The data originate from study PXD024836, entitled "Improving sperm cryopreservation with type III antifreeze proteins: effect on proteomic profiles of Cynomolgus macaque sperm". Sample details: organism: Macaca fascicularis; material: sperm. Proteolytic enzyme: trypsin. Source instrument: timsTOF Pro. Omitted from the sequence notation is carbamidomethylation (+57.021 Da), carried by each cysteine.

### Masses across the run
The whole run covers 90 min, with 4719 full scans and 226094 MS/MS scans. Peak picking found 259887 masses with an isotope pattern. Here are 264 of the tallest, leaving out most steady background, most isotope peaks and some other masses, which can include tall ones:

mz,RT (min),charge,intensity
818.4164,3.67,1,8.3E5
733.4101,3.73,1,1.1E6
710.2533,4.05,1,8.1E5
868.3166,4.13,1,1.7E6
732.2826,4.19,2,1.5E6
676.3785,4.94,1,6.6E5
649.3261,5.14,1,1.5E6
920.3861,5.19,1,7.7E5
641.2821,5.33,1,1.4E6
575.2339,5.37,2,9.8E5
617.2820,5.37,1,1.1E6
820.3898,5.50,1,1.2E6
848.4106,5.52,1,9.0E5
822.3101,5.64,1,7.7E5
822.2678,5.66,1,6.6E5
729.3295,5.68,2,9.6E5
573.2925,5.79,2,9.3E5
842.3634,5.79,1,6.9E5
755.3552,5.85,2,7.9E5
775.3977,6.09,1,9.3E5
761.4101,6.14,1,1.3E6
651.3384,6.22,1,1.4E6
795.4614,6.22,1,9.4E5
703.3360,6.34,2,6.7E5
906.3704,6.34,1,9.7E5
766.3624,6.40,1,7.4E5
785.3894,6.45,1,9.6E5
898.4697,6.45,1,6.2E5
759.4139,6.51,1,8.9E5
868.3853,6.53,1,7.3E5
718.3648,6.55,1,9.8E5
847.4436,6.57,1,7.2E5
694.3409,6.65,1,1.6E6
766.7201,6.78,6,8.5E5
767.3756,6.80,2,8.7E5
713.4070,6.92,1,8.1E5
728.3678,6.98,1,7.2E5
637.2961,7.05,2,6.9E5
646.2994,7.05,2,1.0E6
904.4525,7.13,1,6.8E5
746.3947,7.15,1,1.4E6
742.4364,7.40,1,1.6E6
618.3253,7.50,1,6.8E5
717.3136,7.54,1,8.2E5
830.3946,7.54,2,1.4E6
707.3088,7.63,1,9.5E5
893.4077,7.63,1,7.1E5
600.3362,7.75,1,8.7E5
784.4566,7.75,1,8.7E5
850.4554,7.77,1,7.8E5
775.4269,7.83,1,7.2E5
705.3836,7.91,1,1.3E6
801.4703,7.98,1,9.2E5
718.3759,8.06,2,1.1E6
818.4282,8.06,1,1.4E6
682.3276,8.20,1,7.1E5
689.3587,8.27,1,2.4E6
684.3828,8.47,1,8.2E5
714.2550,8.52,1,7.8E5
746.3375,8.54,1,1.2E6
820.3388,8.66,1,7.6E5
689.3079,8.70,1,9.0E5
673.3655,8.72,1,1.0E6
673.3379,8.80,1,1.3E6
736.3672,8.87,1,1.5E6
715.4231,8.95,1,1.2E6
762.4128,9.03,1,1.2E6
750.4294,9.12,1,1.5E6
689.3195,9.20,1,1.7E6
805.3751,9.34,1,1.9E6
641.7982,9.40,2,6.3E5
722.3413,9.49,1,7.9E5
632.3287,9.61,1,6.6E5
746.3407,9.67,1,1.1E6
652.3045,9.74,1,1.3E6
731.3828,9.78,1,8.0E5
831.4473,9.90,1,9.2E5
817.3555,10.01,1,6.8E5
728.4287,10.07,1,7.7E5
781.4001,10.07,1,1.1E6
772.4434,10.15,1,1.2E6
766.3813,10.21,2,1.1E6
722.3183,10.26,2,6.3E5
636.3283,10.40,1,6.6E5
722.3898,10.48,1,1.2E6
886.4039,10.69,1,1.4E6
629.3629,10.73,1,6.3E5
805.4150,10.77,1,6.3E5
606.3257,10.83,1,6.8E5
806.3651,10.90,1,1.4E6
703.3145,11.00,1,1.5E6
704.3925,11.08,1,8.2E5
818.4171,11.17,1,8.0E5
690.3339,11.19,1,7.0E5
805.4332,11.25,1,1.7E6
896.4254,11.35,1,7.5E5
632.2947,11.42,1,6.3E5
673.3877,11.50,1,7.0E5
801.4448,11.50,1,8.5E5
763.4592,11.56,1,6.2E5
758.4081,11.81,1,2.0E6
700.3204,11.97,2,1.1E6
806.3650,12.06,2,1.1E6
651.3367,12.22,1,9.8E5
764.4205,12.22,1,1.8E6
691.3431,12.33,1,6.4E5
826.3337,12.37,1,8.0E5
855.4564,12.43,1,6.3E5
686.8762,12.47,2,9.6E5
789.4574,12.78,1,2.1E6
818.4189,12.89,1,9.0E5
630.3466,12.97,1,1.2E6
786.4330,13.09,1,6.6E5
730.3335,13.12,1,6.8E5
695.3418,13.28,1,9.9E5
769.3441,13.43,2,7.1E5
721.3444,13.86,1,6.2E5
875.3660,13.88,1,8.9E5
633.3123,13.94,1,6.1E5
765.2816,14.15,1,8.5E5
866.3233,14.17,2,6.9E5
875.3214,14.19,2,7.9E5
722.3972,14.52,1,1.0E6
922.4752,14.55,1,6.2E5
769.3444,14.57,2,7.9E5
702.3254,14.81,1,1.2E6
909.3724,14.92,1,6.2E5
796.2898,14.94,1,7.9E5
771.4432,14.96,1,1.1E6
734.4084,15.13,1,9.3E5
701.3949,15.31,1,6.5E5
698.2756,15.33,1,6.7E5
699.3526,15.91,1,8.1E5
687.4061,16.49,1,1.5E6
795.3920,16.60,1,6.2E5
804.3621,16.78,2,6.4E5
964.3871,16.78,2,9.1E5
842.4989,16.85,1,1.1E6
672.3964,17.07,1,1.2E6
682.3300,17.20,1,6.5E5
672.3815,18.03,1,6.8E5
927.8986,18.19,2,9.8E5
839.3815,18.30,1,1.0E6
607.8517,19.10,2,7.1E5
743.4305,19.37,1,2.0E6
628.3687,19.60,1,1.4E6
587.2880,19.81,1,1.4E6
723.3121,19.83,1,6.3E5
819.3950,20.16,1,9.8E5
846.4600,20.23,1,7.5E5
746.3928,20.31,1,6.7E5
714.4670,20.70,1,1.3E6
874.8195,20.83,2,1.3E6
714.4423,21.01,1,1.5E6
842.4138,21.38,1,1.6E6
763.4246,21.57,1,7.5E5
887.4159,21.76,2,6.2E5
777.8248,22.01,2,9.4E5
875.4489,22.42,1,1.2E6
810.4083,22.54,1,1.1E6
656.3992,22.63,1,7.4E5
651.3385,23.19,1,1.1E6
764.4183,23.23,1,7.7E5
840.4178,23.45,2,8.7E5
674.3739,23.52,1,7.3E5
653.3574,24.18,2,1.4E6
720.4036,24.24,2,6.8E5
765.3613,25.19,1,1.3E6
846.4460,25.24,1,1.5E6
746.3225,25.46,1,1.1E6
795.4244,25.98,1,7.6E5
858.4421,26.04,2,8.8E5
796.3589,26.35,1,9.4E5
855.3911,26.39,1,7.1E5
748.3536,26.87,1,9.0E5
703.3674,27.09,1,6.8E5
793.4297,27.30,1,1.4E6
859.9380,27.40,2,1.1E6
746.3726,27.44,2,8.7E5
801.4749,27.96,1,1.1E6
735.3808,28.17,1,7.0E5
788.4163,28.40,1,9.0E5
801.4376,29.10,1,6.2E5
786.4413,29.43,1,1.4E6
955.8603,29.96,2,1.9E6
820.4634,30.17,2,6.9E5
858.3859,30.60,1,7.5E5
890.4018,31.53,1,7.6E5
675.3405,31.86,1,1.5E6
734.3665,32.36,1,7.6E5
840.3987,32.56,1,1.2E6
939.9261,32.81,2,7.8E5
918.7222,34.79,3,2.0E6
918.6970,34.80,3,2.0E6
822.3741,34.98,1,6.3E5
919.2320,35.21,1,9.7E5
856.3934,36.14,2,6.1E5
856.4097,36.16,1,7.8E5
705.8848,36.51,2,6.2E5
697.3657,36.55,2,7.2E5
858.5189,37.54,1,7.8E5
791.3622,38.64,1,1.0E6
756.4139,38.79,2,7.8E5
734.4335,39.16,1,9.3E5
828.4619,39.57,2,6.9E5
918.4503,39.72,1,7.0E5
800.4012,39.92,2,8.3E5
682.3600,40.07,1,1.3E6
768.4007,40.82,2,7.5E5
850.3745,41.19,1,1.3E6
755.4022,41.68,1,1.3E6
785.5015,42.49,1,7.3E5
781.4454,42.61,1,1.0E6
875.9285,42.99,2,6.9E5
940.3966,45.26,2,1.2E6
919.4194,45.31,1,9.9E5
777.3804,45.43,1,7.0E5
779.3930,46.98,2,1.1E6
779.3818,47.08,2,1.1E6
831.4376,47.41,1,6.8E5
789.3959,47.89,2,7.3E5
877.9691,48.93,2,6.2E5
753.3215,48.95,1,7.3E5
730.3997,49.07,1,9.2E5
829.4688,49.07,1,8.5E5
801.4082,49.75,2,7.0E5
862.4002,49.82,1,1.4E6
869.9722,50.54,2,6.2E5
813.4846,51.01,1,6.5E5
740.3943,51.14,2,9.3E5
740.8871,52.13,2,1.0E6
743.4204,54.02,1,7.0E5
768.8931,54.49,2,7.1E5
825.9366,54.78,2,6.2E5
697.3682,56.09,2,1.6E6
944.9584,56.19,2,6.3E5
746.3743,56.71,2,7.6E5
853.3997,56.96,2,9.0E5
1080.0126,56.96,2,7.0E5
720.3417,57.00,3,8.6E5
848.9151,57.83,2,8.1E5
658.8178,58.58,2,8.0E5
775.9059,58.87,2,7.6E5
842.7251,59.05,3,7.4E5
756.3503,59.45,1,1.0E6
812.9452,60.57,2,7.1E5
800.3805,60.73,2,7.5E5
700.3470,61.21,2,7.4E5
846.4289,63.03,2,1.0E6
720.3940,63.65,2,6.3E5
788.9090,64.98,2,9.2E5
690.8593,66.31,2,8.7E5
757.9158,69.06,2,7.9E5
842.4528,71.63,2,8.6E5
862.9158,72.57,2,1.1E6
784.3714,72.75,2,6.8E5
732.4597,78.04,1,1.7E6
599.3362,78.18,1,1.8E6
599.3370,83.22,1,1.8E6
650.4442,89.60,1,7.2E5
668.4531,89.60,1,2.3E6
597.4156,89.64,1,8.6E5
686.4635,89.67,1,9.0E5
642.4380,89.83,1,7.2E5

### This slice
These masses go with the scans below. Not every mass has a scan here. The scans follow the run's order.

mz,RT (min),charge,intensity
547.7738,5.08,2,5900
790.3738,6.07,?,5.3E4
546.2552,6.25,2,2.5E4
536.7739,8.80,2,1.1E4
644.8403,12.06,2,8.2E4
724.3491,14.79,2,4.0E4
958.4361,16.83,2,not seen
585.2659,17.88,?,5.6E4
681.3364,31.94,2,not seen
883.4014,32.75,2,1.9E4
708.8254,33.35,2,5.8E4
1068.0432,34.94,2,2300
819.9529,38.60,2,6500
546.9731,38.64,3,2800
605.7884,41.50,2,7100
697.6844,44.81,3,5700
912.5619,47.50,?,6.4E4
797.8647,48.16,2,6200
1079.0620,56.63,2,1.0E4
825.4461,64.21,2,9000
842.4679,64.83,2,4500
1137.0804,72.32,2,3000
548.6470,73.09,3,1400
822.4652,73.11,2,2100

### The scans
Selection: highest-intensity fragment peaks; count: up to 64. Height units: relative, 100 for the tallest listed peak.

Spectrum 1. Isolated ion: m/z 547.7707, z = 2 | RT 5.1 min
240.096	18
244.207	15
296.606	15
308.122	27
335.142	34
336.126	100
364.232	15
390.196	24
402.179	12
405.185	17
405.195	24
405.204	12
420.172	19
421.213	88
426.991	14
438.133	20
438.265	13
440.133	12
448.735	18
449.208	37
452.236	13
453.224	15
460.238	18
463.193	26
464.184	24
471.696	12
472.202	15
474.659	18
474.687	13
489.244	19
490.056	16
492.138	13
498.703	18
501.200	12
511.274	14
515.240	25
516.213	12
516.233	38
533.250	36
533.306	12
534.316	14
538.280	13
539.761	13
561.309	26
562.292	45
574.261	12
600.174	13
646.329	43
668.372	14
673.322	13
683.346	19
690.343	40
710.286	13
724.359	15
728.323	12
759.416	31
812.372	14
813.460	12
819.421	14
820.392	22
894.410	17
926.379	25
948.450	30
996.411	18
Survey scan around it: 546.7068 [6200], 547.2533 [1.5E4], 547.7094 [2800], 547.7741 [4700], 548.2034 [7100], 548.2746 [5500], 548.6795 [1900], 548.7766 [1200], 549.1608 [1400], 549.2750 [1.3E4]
Sequence: [Gln->pyro-Glu]-QSHLIQEEK
Posterior probability: 0.99
Fragment assignments:
m/z 336.126: b3
m/z 364.232: internal HLI
m/z 405.195: y3
m/z 421.213: a4
m/z 448.735: y7^2
m/z 449.208: b4
m/z 515.240: y4-H2O
m/z 533.250: y4
m/z 562.292: b5
m/z 646.329: y5
m/z 673.322: b6-NH3
m/z 690.343: b6
m/z 759.416: y6

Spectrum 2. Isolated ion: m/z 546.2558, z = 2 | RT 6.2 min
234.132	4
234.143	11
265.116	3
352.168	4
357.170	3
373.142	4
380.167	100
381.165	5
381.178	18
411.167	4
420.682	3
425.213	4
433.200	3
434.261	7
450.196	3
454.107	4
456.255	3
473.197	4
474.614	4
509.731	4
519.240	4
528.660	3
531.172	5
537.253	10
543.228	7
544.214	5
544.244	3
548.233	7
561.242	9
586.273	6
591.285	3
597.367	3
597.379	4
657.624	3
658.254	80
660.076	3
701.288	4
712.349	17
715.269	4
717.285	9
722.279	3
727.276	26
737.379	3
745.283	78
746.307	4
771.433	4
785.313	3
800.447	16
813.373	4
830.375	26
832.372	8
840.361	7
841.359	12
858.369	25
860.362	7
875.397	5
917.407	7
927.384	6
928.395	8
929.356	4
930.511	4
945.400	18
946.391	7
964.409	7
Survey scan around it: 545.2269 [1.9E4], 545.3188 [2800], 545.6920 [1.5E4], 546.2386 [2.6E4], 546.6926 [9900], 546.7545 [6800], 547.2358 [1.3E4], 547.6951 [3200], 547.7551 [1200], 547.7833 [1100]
Sequence: HPYYN[Ammonia-loss]SISK
Posterior probability: 0.45
Could also be: other 0.55
Fragment assignments:
m/z 234.143: y2
m/z 373.142: b6^2
m/z 380.167: b3-H2O
m/z 420.682: b7-H2O^2
m/z 434.261: y4
m/z 473.197: b8^2
m/z 537.253: precursor-H2O^2
m/z 543.228: b4-H2O
m/z 561.242: b4
m/z 658.254: b5
m/z 727.276: b6-H2O
m/z 745.283: b6
m/z 830.375: a7
m/z 840.361: b7-H2O
m/z 841.359: b7-NH3
m/z 858.369: b7
m/z 917.407: a8
m/z 927.384: b8-H2O
m/z 945.400: b8

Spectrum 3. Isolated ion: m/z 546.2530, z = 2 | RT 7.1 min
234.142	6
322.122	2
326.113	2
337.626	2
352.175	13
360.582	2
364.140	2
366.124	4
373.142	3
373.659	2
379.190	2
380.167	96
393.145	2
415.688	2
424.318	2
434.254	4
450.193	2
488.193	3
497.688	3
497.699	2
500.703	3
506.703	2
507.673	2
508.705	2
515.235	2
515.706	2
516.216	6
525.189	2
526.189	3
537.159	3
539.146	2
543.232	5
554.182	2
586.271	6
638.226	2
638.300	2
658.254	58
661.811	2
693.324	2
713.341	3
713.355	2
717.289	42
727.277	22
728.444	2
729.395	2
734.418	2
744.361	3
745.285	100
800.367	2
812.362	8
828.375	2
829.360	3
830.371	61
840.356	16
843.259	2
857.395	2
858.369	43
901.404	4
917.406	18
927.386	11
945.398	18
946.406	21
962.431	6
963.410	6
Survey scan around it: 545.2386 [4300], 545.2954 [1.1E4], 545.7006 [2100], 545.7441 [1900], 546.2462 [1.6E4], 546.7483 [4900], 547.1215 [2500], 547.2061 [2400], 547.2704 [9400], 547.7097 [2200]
Sequence: HPYYN[Ammonia-loss]SISK
Posterior probability: 0.35
Could also be: other 0.65
Fragment assignments:
m/z 234.142: y2
m/z 364.140: b6-H2O^2
m/z 373.142: b6^2
m/z 380.167: b3-H2O
m/z 434.254: y4
m/z 543.232: b4-H2O
m/z 658.254: b5
m/z 717.289: a6
m/z 727.277: b6-H2O
m/z 745.285: b6
m/z 830.371: a7
m/z 840.356: b7-H2O
m/z 857.395: y7
m/z 858.369: b7
m/z 917.406: a8
m/z 927.386: b8-H2O
m/z 945.398: b8

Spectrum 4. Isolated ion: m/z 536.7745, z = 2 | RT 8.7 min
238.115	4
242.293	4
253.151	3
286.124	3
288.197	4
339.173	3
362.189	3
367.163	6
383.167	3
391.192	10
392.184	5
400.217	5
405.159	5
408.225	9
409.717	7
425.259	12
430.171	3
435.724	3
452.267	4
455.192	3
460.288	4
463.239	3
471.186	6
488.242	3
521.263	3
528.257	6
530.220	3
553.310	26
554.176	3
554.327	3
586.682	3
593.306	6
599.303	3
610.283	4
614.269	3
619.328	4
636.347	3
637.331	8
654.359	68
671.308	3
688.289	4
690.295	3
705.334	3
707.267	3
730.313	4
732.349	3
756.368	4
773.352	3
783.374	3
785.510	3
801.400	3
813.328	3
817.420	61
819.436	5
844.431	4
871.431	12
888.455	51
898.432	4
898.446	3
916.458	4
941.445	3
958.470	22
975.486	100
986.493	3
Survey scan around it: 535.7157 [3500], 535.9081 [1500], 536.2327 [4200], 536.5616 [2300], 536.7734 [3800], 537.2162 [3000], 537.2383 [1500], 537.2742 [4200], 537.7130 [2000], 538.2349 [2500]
Sequence: PSAYTQHLR
Posterior probability: 0.99
Fragment assignments:
m/z 238.115: b3-H2O
m/z 288.197: y2
m/z 408.225: y3-NH3
m/z 425.259: y3
m/z 435.724: y7-H2O^2
m/z 488.242: y8^2
m/z 528.257: precursor-NH3^2
m/z 553.310: y4
m/z 636.347: y5-H2O
m/z 637.331: y5-NH3
m/z 654.359: y5
m/z 817.420: y6
m/z 871.431: y7-NH3
m/z 888.455: y7
m/z 898.432: b8
m/z 975.486: y8

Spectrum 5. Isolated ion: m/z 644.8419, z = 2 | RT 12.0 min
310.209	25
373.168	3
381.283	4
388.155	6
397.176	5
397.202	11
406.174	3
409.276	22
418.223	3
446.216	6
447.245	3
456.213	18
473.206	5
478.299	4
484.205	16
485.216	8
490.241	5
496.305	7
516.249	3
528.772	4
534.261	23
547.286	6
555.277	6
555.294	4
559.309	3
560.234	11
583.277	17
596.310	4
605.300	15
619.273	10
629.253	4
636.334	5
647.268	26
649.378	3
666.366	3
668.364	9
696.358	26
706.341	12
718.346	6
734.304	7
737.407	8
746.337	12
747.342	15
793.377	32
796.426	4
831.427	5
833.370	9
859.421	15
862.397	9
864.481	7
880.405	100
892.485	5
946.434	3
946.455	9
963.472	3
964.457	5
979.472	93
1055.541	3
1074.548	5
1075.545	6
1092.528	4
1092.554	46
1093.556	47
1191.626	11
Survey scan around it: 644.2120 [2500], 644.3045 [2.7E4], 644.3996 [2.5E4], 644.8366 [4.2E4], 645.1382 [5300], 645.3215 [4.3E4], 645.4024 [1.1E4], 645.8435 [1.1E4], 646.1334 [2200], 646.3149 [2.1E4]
Sequence: PVIVSSTAHYSK
Posterior probability: 0.99
Fragment assignments:
m/z 310.209: b3
m/z 381.283: a4
m/z 388.155: internal HYS
m/z 397.176: internal STAH
m/z 397.202: y3
m/z 409.276: b4
m/z 473.206: internal TAHY
m/z 478.299: b5-H2O
m/z 490.241: y9^2
m/z 496.305: b5
m/z 516.249: y4-H2O
m/z 534.261: y4
m/z 596.310: y11^2
m/z 605.300: y5
m/z 636.334: precursor-NH3^2
m/z 666.366: b7-H2O
m/z 706.341: y6
m/z 737.407: b8-H2O
m/z 793.377: y7
m/z 862.397: y8-H2O
m/z 864.481: a9
m/z 880.405: y8
m/z 892.485: b9
m/z 979.472: y9
m/z 1055.541: b10
m/z 1074.548: y10-H2O
m/z 1075.545: y10-H2O 13C
m/z 1092.554: y10
m/z 1093.556: y10 13C
m/z 1191.626: y11

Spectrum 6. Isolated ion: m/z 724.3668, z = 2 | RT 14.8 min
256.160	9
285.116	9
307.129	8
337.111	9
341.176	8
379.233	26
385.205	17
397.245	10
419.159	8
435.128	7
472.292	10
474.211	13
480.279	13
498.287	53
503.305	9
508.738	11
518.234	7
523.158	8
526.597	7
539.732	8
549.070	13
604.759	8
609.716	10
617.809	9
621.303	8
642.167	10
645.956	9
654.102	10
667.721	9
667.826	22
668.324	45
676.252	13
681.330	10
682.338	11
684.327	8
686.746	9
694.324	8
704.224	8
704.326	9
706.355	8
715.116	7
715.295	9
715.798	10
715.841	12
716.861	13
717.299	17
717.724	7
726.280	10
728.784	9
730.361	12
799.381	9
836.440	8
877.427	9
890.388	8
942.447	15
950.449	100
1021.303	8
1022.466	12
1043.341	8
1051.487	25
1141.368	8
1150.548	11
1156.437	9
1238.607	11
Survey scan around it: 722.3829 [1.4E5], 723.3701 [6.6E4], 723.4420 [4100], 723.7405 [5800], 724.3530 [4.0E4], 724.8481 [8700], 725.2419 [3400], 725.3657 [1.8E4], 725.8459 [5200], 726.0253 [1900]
Sequence: LPSVTPSTAGSSSTR
Posterior probability: 0.80
Could also be: other 0.20
Fragment assignments:
m/z 379.233: b4-H2O
m/z 385.205: internal PSVT
m/z 397.245: b4
m/z 480.279: b5-H2O
m/z 498.287: b5
m/z 667.826: y14^2
m/z 715.841: precursor-NH3^2
m/z 836.440: b9-H2O
m/z 950.449: y10
m/z 1051.487: y11
m/z 1150.548: y12

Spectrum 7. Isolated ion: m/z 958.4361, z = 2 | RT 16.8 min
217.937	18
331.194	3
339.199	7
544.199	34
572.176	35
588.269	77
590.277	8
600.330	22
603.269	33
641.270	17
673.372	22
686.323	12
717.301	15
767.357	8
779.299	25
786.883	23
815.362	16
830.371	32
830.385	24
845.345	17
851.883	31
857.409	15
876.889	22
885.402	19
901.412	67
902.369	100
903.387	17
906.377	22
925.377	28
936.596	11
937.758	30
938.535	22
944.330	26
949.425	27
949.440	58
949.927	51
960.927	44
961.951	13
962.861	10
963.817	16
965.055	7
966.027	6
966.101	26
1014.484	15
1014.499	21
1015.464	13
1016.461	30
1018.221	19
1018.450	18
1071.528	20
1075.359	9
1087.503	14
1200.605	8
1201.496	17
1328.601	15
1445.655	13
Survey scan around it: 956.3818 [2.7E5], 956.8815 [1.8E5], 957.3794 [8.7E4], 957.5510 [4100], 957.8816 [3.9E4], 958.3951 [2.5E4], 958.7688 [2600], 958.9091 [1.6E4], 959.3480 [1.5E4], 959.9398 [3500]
Sequence: NTEKEDLALGPCPCPSK
Posterior probability: 0.99
Fragment assignments:
m/z 331.194: y3
m/z 339.199: internal ALGP
m/z 588.269: y5
m/z 717.301: b6
m/z 830.385: b7
m/z 845.345: y7
m/z 876.889: b16-NH3^2
m/z 885.402: b16^2
m/z 901.412: b8
m/z 902.369: y8
m/z 949.440: precursor-H2O^2
m/z 949.927: precursor-NH3^2
m/z 1014.499: b9
m/z 1015.464: y9
m/z 1071.528: b10
m/z 1328.601: b12

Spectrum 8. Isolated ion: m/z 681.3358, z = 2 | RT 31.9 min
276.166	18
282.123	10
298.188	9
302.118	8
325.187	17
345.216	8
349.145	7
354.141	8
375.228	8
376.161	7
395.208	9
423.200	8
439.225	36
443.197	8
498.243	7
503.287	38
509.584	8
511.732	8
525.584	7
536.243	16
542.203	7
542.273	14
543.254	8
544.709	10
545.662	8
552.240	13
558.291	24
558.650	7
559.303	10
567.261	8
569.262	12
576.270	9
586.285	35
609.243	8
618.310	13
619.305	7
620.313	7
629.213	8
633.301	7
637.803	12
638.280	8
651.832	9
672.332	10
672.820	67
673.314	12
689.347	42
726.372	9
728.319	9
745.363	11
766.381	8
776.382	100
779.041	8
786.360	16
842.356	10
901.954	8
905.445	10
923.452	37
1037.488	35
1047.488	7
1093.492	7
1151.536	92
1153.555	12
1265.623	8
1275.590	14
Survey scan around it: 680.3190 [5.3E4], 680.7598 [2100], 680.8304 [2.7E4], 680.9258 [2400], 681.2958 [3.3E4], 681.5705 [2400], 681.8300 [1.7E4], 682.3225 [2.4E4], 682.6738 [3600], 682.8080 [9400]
Sequence: PLNNFSADQVTR
Posterior probability: 0.99
Fragment assignments:
m/z 276.166: y2
m/z 325.187: b3
m/z 349.145: internal NFS
m/z 375.228: y3
m/z 439.225: b4
m/z 503.287: y4
m/z 567.261: y10-H2O^2
m/z 569.262: b5-NH3
m/z 576.270: y10^2
m/z 586.285: b5
m/z 618.310: y5
m/z 672.332: precursor-H2O^2
m/z 672.820: precursor-NH3^2
m/z 673.314: b6
m/z 689.347: y6
m/z 776.382: y7
m/z 842.356: b8-NH3
m/z 905.445: y8-H2O
m/z 923.452: y8
m/z 1037.488: y9
m/z 1151.536: y10

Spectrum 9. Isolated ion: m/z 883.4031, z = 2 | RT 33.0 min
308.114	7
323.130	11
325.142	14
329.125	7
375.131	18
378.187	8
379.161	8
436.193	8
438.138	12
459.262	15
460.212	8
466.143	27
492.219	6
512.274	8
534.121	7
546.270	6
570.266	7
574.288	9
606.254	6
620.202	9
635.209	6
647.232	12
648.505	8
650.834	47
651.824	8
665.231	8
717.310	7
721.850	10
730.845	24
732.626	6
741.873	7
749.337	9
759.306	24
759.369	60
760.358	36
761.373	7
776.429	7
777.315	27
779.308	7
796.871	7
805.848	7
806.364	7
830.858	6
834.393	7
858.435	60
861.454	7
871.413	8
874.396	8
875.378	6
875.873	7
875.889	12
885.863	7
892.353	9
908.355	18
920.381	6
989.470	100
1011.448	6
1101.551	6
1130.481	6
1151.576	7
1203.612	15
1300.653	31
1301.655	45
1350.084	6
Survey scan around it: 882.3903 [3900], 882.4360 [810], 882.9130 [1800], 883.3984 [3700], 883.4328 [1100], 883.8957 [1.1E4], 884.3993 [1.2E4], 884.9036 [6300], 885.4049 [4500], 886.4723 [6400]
Sequence: SSMCPTIMVGQDGQVR
Posterior probability: 0.90
Fragment assignments:
m/z 459.262: y4
m/z 466.143: b4
m/z 574.288: y5
m/z 650.834: y12^2
m/z 721.850: y13-H2O^2
m/z 730.845: y13^2
m/z 759.306: b7-H2O
m/z 759.369: y7
m/z 777.315: b7
m/z 858.435: y8
m/z 874.396: precursor-H2O^2
m/z 908.355: b8
m/z 989.470: y9
m/z 1203.612: y11
m/z 1300.653: y12
m/z 1301.655: y12 13C

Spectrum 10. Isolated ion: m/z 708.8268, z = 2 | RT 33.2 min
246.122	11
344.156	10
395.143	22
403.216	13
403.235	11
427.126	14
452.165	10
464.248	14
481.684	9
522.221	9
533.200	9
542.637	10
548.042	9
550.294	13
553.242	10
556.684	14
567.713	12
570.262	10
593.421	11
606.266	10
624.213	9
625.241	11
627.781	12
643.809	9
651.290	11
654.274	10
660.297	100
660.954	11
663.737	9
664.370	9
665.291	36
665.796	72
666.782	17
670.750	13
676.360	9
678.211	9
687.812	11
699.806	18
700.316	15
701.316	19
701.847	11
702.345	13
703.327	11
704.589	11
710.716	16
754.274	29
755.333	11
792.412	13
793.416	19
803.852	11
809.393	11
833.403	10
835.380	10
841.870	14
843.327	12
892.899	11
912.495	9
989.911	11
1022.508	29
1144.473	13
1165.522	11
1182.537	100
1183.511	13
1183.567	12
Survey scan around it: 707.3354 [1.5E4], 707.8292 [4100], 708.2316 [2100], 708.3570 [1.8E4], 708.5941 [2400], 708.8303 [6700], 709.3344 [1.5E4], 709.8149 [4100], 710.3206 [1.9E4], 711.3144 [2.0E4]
Sequence: PHCETEIFEVR
Posterior probability: 0.99
Fragment assignments:
m/z 395.143: b3
m/z 403.235: y3
m/z 550.294: y4
m/z 625.241: b5
m/z 651.290: y10-H2O^2
m/z 660.297: y10^2
m/z 700.316: precursor-NH3^2
m/z 754.274: b6
m/z 792.412: y6
m/z 1022.508: y8
m/z 1165.522: y9-NH3
m/z 1182.537: y9

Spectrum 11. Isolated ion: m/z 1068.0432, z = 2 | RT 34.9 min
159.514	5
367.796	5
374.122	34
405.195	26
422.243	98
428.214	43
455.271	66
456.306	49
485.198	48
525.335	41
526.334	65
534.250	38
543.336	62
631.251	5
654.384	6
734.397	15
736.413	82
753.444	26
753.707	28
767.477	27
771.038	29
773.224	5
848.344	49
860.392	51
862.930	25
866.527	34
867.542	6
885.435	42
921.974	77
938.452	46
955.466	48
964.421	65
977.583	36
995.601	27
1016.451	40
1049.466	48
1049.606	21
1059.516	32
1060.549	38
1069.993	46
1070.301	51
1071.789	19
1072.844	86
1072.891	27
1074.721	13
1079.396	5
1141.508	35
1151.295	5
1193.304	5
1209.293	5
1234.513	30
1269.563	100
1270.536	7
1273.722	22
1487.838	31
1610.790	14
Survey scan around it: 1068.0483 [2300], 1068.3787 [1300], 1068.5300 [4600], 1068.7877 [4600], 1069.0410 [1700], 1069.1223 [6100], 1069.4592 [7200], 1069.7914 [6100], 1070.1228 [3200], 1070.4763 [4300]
Sequence: ILGQIELVQQQHVEDEEK
Posterior probability: 0.90
Fragment assignments:
m/z 405.195: y3
m/z 428.214: internal GQIE
m/z 525.335: b5
m/z 631.251: y5-H2O
m/z 654.384: b6
m/z 767.477: b7
m/z 866.527: b8
m/z 921.974: b16-NH3^2
m/z 977.583: b9-NH3
m/z 1141.508: y9
m/z 1269.563: y10
m/z 1610.790: y13

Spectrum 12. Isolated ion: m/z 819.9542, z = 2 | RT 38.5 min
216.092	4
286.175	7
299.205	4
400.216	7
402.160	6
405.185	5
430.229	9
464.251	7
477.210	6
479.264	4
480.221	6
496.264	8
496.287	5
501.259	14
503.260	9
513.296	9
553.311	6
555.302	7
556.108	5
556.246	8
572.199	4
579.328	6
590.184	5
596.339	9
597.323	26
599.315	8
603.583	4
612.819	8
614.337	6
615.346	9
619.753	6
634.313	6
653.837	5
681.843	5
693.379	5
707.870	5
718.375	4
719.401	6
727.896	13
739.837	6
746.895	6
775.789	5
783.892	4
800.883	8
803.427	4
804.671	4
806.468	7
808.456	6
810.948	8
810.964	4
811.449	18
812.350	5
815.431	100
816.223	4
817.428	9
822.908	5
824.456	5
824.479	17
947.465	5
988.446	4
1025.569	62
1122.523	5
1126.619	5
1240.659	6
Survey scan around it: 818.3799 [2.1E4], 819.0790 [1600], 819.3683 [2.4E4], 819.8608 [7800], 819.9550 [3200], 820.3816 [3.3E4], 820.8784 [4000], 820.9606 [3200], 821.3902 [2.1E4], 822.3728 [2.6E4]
Sequence: IALTNTPIPGTYHLK
Posterior probability: 0.90
Fragment assignments:
m/z 286.175: internal ALT
m/z 400.216: internal ALTN
m/z 496.264: b5-NH3
m/z 513.296: b5
m/z 555.302: y10-NH3^2
m/z 556.246: internal PGTYH
m/z 596.339: b6-H2O
m/z 597.323: b6-NH3
m/z 614.337: b6
m/z 681.843: b13-NH3^2
m/z 693.379: b7-H2O
m/z 718.375: y6
m/z 727.896: y13^2
m/z 746.895: b14^2
m/z 806.468: b8-H2O
m/z 810.948: precursor-H2O^2
m/z 811.449: precursor-NH3^2
m/z 815.431: y7
m/z 824.479: b8
m/z 1025.569: y9
m/z 1126.619: y10
m/z 1240.659: y11

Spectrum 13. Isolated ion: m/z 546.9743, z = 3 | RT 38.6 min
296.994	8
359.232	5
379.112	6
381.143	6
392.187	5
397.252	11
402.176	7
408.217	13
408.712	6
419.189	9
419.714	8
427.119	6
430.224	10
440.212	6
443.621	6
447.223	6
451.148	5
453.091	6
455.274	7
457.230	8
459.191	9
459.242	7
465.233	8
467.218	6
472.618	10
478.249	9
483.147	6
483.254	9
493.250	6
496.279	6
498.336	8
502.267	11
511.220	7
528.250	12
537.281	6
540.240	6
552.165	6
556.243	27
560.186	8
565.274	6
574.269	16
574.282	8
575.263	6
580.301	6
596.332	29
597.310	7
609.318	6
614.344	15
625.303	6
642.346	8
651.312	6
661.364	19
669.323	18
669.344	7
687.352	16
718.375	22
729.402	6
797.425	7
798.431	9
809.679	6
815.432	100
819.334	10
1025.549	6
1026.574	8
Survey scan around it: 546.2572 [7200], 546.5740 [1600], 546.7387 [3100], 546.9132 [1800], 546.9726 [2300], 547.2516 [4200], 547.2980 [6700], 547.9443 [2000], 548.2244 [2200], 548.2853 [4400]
The same neutral mass as scan 12, in a different charge state and at about the same time. Recurring here: scan 12's b6, y6, y7 and y9.
Sequence: IALTNTPIPGTYHLK
Posterior probability: 0.90
Fragment assignments:
m/z 397.252: y3
m/z 402.176: internal TYH
m/z 408.217: y7^2
m/z 419.189: internal PGTY
m/z 430.224: internal LTNT
m/z 459.191: internal GTYH
m/z 496.279: b5-NH3
m/z 556.243: internal PGTYH
m/z 596.332: b6-H2O
m/z 597.310: b6-NH3
m/z 614.344: b6
m/z 661.364: y5
m/z 718.375: y6
m/z 797.425: y7-H2O
m/z 815.432: y7
m/z 1025.549: y9

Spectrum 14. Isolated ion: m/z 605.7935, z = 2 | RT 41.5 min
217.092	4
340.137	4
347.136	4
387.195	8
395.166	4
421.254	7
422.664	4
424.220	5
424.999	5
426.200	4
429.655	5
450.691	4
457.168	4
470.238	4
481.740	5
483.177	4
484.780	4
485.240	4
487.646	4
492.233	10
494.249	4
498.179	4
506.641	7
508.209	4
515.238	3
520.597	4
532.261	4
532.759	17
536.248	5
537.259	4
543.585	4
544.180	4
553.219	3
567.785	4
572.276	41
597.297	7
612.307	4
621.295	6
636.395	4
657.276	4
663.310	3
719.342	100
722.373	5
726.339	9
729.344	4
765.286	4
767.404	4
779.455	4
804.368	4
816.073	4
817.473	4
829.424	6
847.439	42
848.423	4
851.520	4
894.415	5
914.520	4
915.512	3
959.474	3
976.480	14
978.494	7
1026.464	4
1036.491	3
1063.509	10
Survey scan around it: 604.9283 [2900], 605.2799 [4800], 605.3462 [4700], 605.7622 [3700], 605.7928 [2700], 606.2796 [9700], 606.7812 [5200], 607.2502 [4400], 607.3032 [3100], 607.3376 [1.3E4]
Sequence: FSEKFSFYR
Posterior probability: 0.99
Fragment assignments:
m/z 217.092: b2-H2O
m/z 424.220: y6^2
m/z 485.240: y3
m/z 492.233: b4
m/z 532.261: y8^2
m/z 572.276: y4
m/z 621.295: b5-H2O
m/z 719.342: y5
m/z 726.339: b6
m/z 829.424: y6-H2O
m/z 847.439: y6
m/z 976.480: y7
m/z 1063.509: y8

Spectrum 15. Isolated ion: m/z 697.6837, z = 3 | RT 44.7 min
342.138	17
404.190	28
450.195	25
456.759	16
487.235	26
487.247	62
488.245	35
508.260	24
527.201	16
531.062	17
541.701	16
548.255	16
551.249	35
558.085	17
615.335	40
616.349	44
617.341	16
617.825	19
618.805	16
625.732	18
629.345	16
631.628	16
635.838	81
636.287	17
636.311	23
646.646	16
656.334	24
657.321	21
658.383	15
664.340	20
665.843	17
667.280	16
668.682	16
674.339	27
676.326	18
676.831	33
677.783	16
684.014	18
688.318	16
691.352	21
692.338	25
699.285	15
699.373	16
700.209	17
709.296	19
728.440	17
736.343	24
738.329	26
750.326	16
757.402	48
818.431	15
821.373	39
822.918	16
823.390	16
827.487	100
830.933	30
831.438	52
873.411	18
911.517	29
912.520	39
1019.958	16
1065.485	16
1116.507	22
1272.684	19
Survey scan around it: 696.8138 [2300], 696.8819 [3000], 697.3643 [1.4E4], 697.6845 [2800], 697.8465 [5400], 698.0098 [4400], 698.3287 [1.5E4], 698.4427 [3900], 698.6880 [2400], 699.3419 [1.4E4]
Sequence: ANTYFLE[Dehydrated]PNTMVLKPNEK
Posterior probability: 0.35
Could also be: other 0.65
Fragment assignments:
m/z 450.195: b4
m/z 487.247: y4
m/z 615.335: y5
m/z 635.838: y11^2
m/z 656.334: internal PNTMVL
m/z 691.352: y12^2
m/z 692.338: b6-H2O
m/z 821.373: b7
m/z 827.487: y7

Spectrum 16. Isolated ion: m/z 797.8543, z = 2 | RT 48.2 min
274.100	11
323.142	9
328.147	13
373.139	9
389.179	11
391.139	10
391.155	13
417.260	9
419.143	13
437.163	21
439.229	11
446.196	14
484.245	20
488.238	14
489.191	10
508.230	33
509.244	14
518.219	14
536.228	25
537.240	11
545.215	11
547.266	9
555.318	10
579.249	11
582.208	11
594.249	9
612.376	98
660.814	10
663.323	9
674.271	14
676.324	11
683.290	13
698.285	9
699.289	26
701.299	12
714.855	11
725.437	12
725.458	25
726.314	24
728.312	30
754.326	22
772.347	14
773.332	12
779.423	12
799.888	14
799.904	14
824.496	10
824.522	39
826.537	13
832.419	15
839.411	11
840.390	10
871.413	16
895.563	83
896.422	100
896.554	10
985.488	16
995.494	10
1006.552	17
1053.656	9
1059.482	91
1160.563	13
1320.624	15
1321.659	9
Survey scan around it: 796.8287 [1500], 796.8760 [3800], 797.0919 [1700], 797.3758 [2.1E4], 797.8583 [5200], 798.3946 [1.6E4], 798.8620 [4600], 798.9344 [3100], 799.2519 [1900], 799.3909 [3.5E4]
Sequence: EGSYVYGLFM[Oxidation]EGAR
Posterior probability: 0.99
Fragment assignments:
m/z 274.100: b3
m/z 437.163: b4
m/z 518.219: b5-H2O
m/z 536.228: b5
m/z 579.249: y5
m/z 699.289: b6
m/z 726.314: y6
m/z 832.419: y8-CH4SO
m/z 839.411: y7
m/z 896.422: y8
m/z 1059.482: y9
Apparently also in the isolation window: EQTADGVAVIPVLQR [z=2] - b5 545.215, y5 612.376, b7 701.299, y6 725.458, y7 824.522, y8 895.563

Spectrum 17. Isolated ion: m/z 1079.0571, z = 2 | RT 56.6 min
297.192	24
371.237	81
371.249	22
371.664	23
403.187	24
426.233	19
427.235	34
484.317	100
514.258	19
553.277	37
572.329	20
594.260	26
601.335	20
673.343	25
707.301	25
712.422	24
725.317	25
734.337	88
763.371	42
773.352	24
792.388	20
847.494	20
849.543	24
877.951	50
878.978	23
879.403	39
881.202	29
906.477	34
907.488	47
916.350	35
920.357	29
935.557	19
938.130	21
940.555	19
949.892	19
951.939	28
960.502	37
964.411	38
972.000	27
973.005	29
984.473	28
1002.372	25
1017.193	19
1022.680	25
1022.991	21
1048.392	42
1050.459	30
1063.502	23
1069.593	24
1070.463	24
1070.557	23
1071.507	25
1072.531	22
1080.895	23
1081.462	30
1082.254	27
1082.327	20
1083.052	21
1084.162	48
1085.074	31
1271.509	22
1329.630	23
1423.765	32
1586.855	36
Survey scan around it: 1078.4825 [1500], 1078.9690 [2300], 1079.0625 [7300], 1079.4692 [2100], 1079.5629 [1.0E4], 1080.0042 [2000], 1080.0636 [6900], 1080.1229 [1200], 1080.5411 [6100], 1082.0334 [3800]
Sequence: TLMGPAYGSPIEQTQVLPVR
Posterior probability: 0.90
Fragment assignments:
m/z 371.237: y3
m/z 484.317: y4
m/z 553.277: b6-H2O
m/z 734.337: b7
m/z 773.352: b8-H2O
m/z 906.477: y17^2
m/z 940.555: y8
m/z 972.000: y18^2
m/z 1069.593: y9
m/z 1070.557: precursor-NH3^2
m/z 1423.765: y13
m/z 1586.855: y14

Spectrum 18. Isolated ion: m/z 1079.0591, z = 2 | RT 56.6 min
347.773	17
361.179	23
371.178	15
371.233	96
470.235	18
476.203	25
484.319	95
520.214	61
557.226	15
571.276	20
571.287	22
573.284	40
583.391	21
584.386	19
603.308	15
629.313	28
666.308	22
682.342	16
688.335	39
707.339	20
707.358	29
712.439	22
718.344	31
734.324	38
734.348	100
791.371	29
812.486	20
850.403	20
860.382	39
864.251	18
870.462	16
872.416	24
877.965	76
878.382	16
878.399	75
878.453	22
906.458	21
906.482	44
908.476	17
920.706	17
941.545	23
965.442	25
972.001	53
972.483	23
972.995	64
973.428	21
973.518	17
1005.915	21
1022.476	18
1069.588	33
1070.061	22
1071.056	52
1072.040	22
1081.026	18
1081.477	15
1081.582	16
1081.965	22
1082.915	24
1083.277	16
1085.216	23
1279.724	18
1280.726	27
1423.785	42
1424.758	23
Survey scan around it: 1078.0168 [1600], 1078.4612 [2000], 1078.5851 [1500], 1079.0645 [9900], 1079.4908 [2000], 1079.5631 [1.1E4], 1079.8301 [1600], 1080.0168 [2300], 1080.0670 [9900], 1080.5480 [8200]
The same precursor as scan 17 and at about the same time. The peaks in common include that scan's b7, y3, y4, y9, y13, y17^2 and y18^2.
Sequence: TLMGPAYGSPIEQTQVLPVR
Posterior probability: 0.99
Fragment assignments:
m/z 371.233: y3
m/z 484.319: y4
m/z 571.287: b6
m/z 583.391: y5
m/z 734.348: b7
m/z 791.371: b8
m/z 812.486: y7
m/z 850.403: a9
m/z 860.382: b9-H2O
m/z 877.965: y16^2
m/z 878.399: b9
m/z 906.482: y17^2
m/z 972.001: y18^2
m/z 1069.588: y9
m/z 1070.061: precursor-H2O^2
m/z 1279.724: y11
m/z 1280.726: y11 13C
m/z 1423.785: y13

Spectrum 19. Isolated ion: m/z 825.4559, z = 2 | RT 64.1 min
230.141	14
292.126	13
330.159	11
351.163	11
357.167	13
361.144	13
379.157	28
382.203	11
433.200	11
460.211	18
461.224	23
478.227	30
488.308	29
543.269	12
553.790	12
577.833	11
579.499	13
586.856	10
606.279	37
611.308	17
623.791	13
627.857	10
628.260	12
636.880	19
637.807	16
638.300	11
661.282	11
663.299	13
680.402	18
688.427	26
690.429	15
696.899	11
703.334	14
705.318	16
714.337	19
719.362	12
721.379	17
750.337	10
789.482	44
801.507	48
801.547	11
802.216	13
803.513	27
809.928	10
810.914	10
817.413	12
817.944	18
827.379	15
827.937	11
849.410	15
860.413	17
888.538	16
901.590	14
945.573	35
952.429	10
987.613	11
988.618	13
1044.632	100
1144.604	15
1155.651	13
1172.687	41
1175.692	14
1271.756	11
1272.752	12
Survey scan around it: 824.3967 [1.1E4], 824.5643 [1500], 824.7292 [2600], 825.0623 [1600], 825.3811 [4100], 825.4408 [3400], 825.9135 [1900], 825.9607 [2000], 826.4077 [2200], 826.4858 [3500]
Sequence: YGASVQGSVLSLSLLR
Posterior probability: 0.99
Fragment assignments:
m/z 292.126: b3
m/z 351.163: a4
m/z 361.144: b4-H2O
m/z 379.157: b4
m/z 460.211: b5-H2O
m/z 478.227: b5
m/z 488.308: y4
m/z 577.833: y11-H2O^2
m/z 586.856: y11^2
m/z 606.279: b6
m/z 627.857: y12-NH3^2
m/z 663.299: b7
m/z 688.427: y6
m/z 750.337: b8
m/z 801.507: y7
m/z 849.410: b9
m/z 987.613: y9
m/z 1044.632: y10
m/z 1144.604: b12-H2O
m/z 1155.651: y11-NH3
m/z 1172.687: y11
m/z 1271.756: y12
m/z 1272.752: y12 13C

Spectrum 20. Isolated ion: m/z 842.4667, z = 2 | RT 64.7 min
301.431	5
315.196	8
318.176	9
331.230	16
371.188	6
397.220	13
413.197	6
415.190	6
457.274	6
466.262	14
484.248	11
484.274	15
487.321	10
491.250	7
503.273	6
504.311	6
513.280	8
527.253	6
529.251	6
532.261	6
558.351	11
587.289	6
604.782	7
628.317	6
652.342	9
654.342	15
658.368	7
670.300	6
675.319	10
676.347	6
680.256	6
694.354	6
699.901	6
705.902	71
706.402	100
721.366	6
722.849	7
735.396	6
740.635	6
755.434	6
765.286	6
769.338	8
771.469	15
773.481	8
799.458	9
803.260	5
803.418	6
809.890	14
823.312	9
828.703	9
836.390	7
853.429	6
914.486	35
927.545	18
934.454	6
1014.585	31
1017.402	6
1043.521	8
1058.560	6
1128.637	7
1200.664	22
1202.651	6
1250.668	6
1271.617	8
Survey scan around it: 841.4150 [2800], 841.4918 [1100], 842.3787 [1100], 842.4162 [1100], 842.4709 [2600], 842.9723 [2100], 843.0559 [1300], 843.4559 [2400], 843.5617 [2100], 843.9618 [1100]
Sequence: SSVPLWSGVNVAGVALK
Posterior probability: 0.99
Fragment assignments:
m/z 331.230: y3
m/z 371.188: b4
m/z 397.220: internal PLW
m/z 466.262: b5-H2O
m/z 484.248: internal PLWS
m/z 484.274: b5
m/z 487.321: y5
m/z 558.351: y6
m/z 652.342: b6-H2O
m/z 705.902: y14^2
m/z 706.402: y14^2 13C
m/z 755.434: y15^2
m/z 771.469: y8
m/z 927.545: y10
m/z 1014.585: y11
m/z 1200.664: y12

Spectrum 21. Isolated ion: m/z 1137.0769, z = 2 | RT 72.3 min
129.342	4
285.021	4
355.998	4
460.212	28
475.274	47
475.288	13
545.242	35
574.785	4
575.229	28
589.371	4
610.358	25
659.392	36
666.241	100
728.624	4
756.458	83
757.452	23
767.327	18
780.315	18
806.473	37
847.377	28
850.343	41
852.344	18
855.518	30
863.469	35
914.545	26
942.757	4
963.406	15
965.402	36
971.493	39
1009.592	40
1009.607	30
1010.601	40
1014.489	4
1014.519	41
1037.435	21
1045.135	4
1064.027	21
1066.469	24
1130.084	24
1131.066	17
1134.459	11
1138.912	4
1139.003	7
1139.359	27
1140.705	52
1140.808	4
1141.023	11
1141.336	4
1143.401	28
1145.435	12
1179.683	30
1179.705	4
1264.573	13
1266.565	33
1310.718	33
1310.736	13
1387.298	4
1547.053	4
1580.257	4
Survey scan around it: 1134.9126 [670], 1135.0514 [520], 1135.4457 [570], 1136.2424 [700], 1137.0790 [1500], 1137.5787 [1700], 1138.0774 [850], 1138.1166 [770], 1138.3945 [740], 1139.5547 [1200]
Sequence: FVSGCDPSIMGIGPVPAISGALK
Posterior probability: 0.80
Could also be: other 0.20
Fragment assignments:
m/z 475.288: y5
m/z 756.458: y8
m/z 850.343: b8
m/z 855.518: y9
m/z 963.406: b9
m/z 1009.607: y11
m/z 1179.705: y13
m/z 1264.573: b12
m/z 1310.736: y14

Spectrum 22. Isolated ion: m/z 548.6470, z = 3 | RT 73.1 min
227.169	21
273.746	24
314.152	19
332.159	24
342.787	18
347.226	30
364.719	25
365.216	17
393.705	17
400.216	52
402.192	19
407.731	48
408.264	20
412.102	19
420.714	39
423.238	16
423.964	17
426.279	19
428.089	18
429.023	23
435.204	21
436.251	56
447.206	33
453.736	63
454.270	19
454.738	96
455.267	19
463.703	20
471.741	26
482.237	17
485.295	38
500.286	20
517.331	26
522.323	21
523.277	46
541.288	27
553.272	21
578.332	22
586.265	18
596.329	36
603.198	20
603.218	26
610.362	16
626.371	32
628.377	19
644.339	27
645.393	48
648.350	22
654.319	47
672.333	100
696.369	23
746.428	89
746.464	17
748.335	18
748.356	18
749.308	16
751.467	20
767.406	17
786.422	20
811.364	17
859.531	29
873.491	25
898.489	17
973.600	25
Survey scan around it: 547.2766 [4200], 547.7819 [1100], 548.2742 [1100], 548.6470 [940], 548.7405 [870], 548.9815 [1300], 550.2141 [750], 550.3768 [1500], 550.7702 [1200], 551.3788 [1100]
Sequence: PLAATSMLITQGLISK
Posterior probability: 0.99
Fragment assignments:
m/z 314.152: internal SML-H2O
m/z 332.159: internal SML
m/z 347.226: y3
m/z 364.719: y7-H2O^2
m/z 365.216: y7-NH3^2
m/z 400.216: internal ITQG
m/z 436.251: b5-H2O
m/z 454.270: b5
m/z 517.331: y5
m/z 523.277: b6-H2O
m/z 541.288: b6
m/z 628.377: y6-NH3
m/z 644.339: a7
m/z 645.393: y6
m/z 654.319: b7-H2O
m/z 672.333: b7
m/z 746.428: y7
m/z 767.406: b8-H2O
m/z 859.531: y8
m/z 898.489: b9

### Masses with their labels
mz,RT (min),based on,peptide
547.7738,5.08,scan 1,[Gln->pyro-Glu]-QSHLIQEEK
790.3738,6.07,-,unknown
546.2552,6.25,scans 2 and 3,HPYYN[Ammonia-loss]SISK (only a guess)
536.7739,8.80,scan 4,PSAYTQHLR
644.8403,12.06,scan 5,PVIVSSTAHYSK
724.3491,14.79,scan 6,LPSVTPSTAGSSSTR (uncertain)
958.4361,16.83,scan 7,NTEKEDLALGPCPCPSK
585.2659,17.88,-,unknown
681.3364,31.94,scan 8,PLNNFSADQVTR
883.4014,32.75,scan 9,SSMCPTIMVGQDGQVR
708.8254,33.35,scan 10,PHCETEIFEVR
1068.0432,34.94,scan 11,ILGQIELVQQQHVEDEEK
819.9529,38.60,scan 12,IALTNTPIPGTYHLK
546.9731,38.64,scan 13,IALTNTPIPGTYHLK
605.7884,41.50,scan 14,FSEKFSFYR
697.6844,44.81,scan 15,ANTYFLE[Dehydrated]PNTMVLKPNEK (only a guess)
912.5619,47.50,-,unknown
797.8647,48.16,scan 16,EGSYVYGLFM[Oxidation]EGAR
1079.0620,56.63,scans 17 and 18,TLMGPAYGSPIEQTQVLPVR
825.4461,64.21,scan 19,YGASVQGSVLSLSLLR
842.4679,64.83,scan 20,SSVPLWSGVNVAGVALK
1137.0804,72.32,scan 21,FVSGCDPSIMGIGPVPAISGALK (uncertain)
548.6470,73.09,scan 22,PLAATSMLITQGLISK
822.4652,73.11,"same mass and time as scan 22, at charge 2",PLAATSMLITQGLISK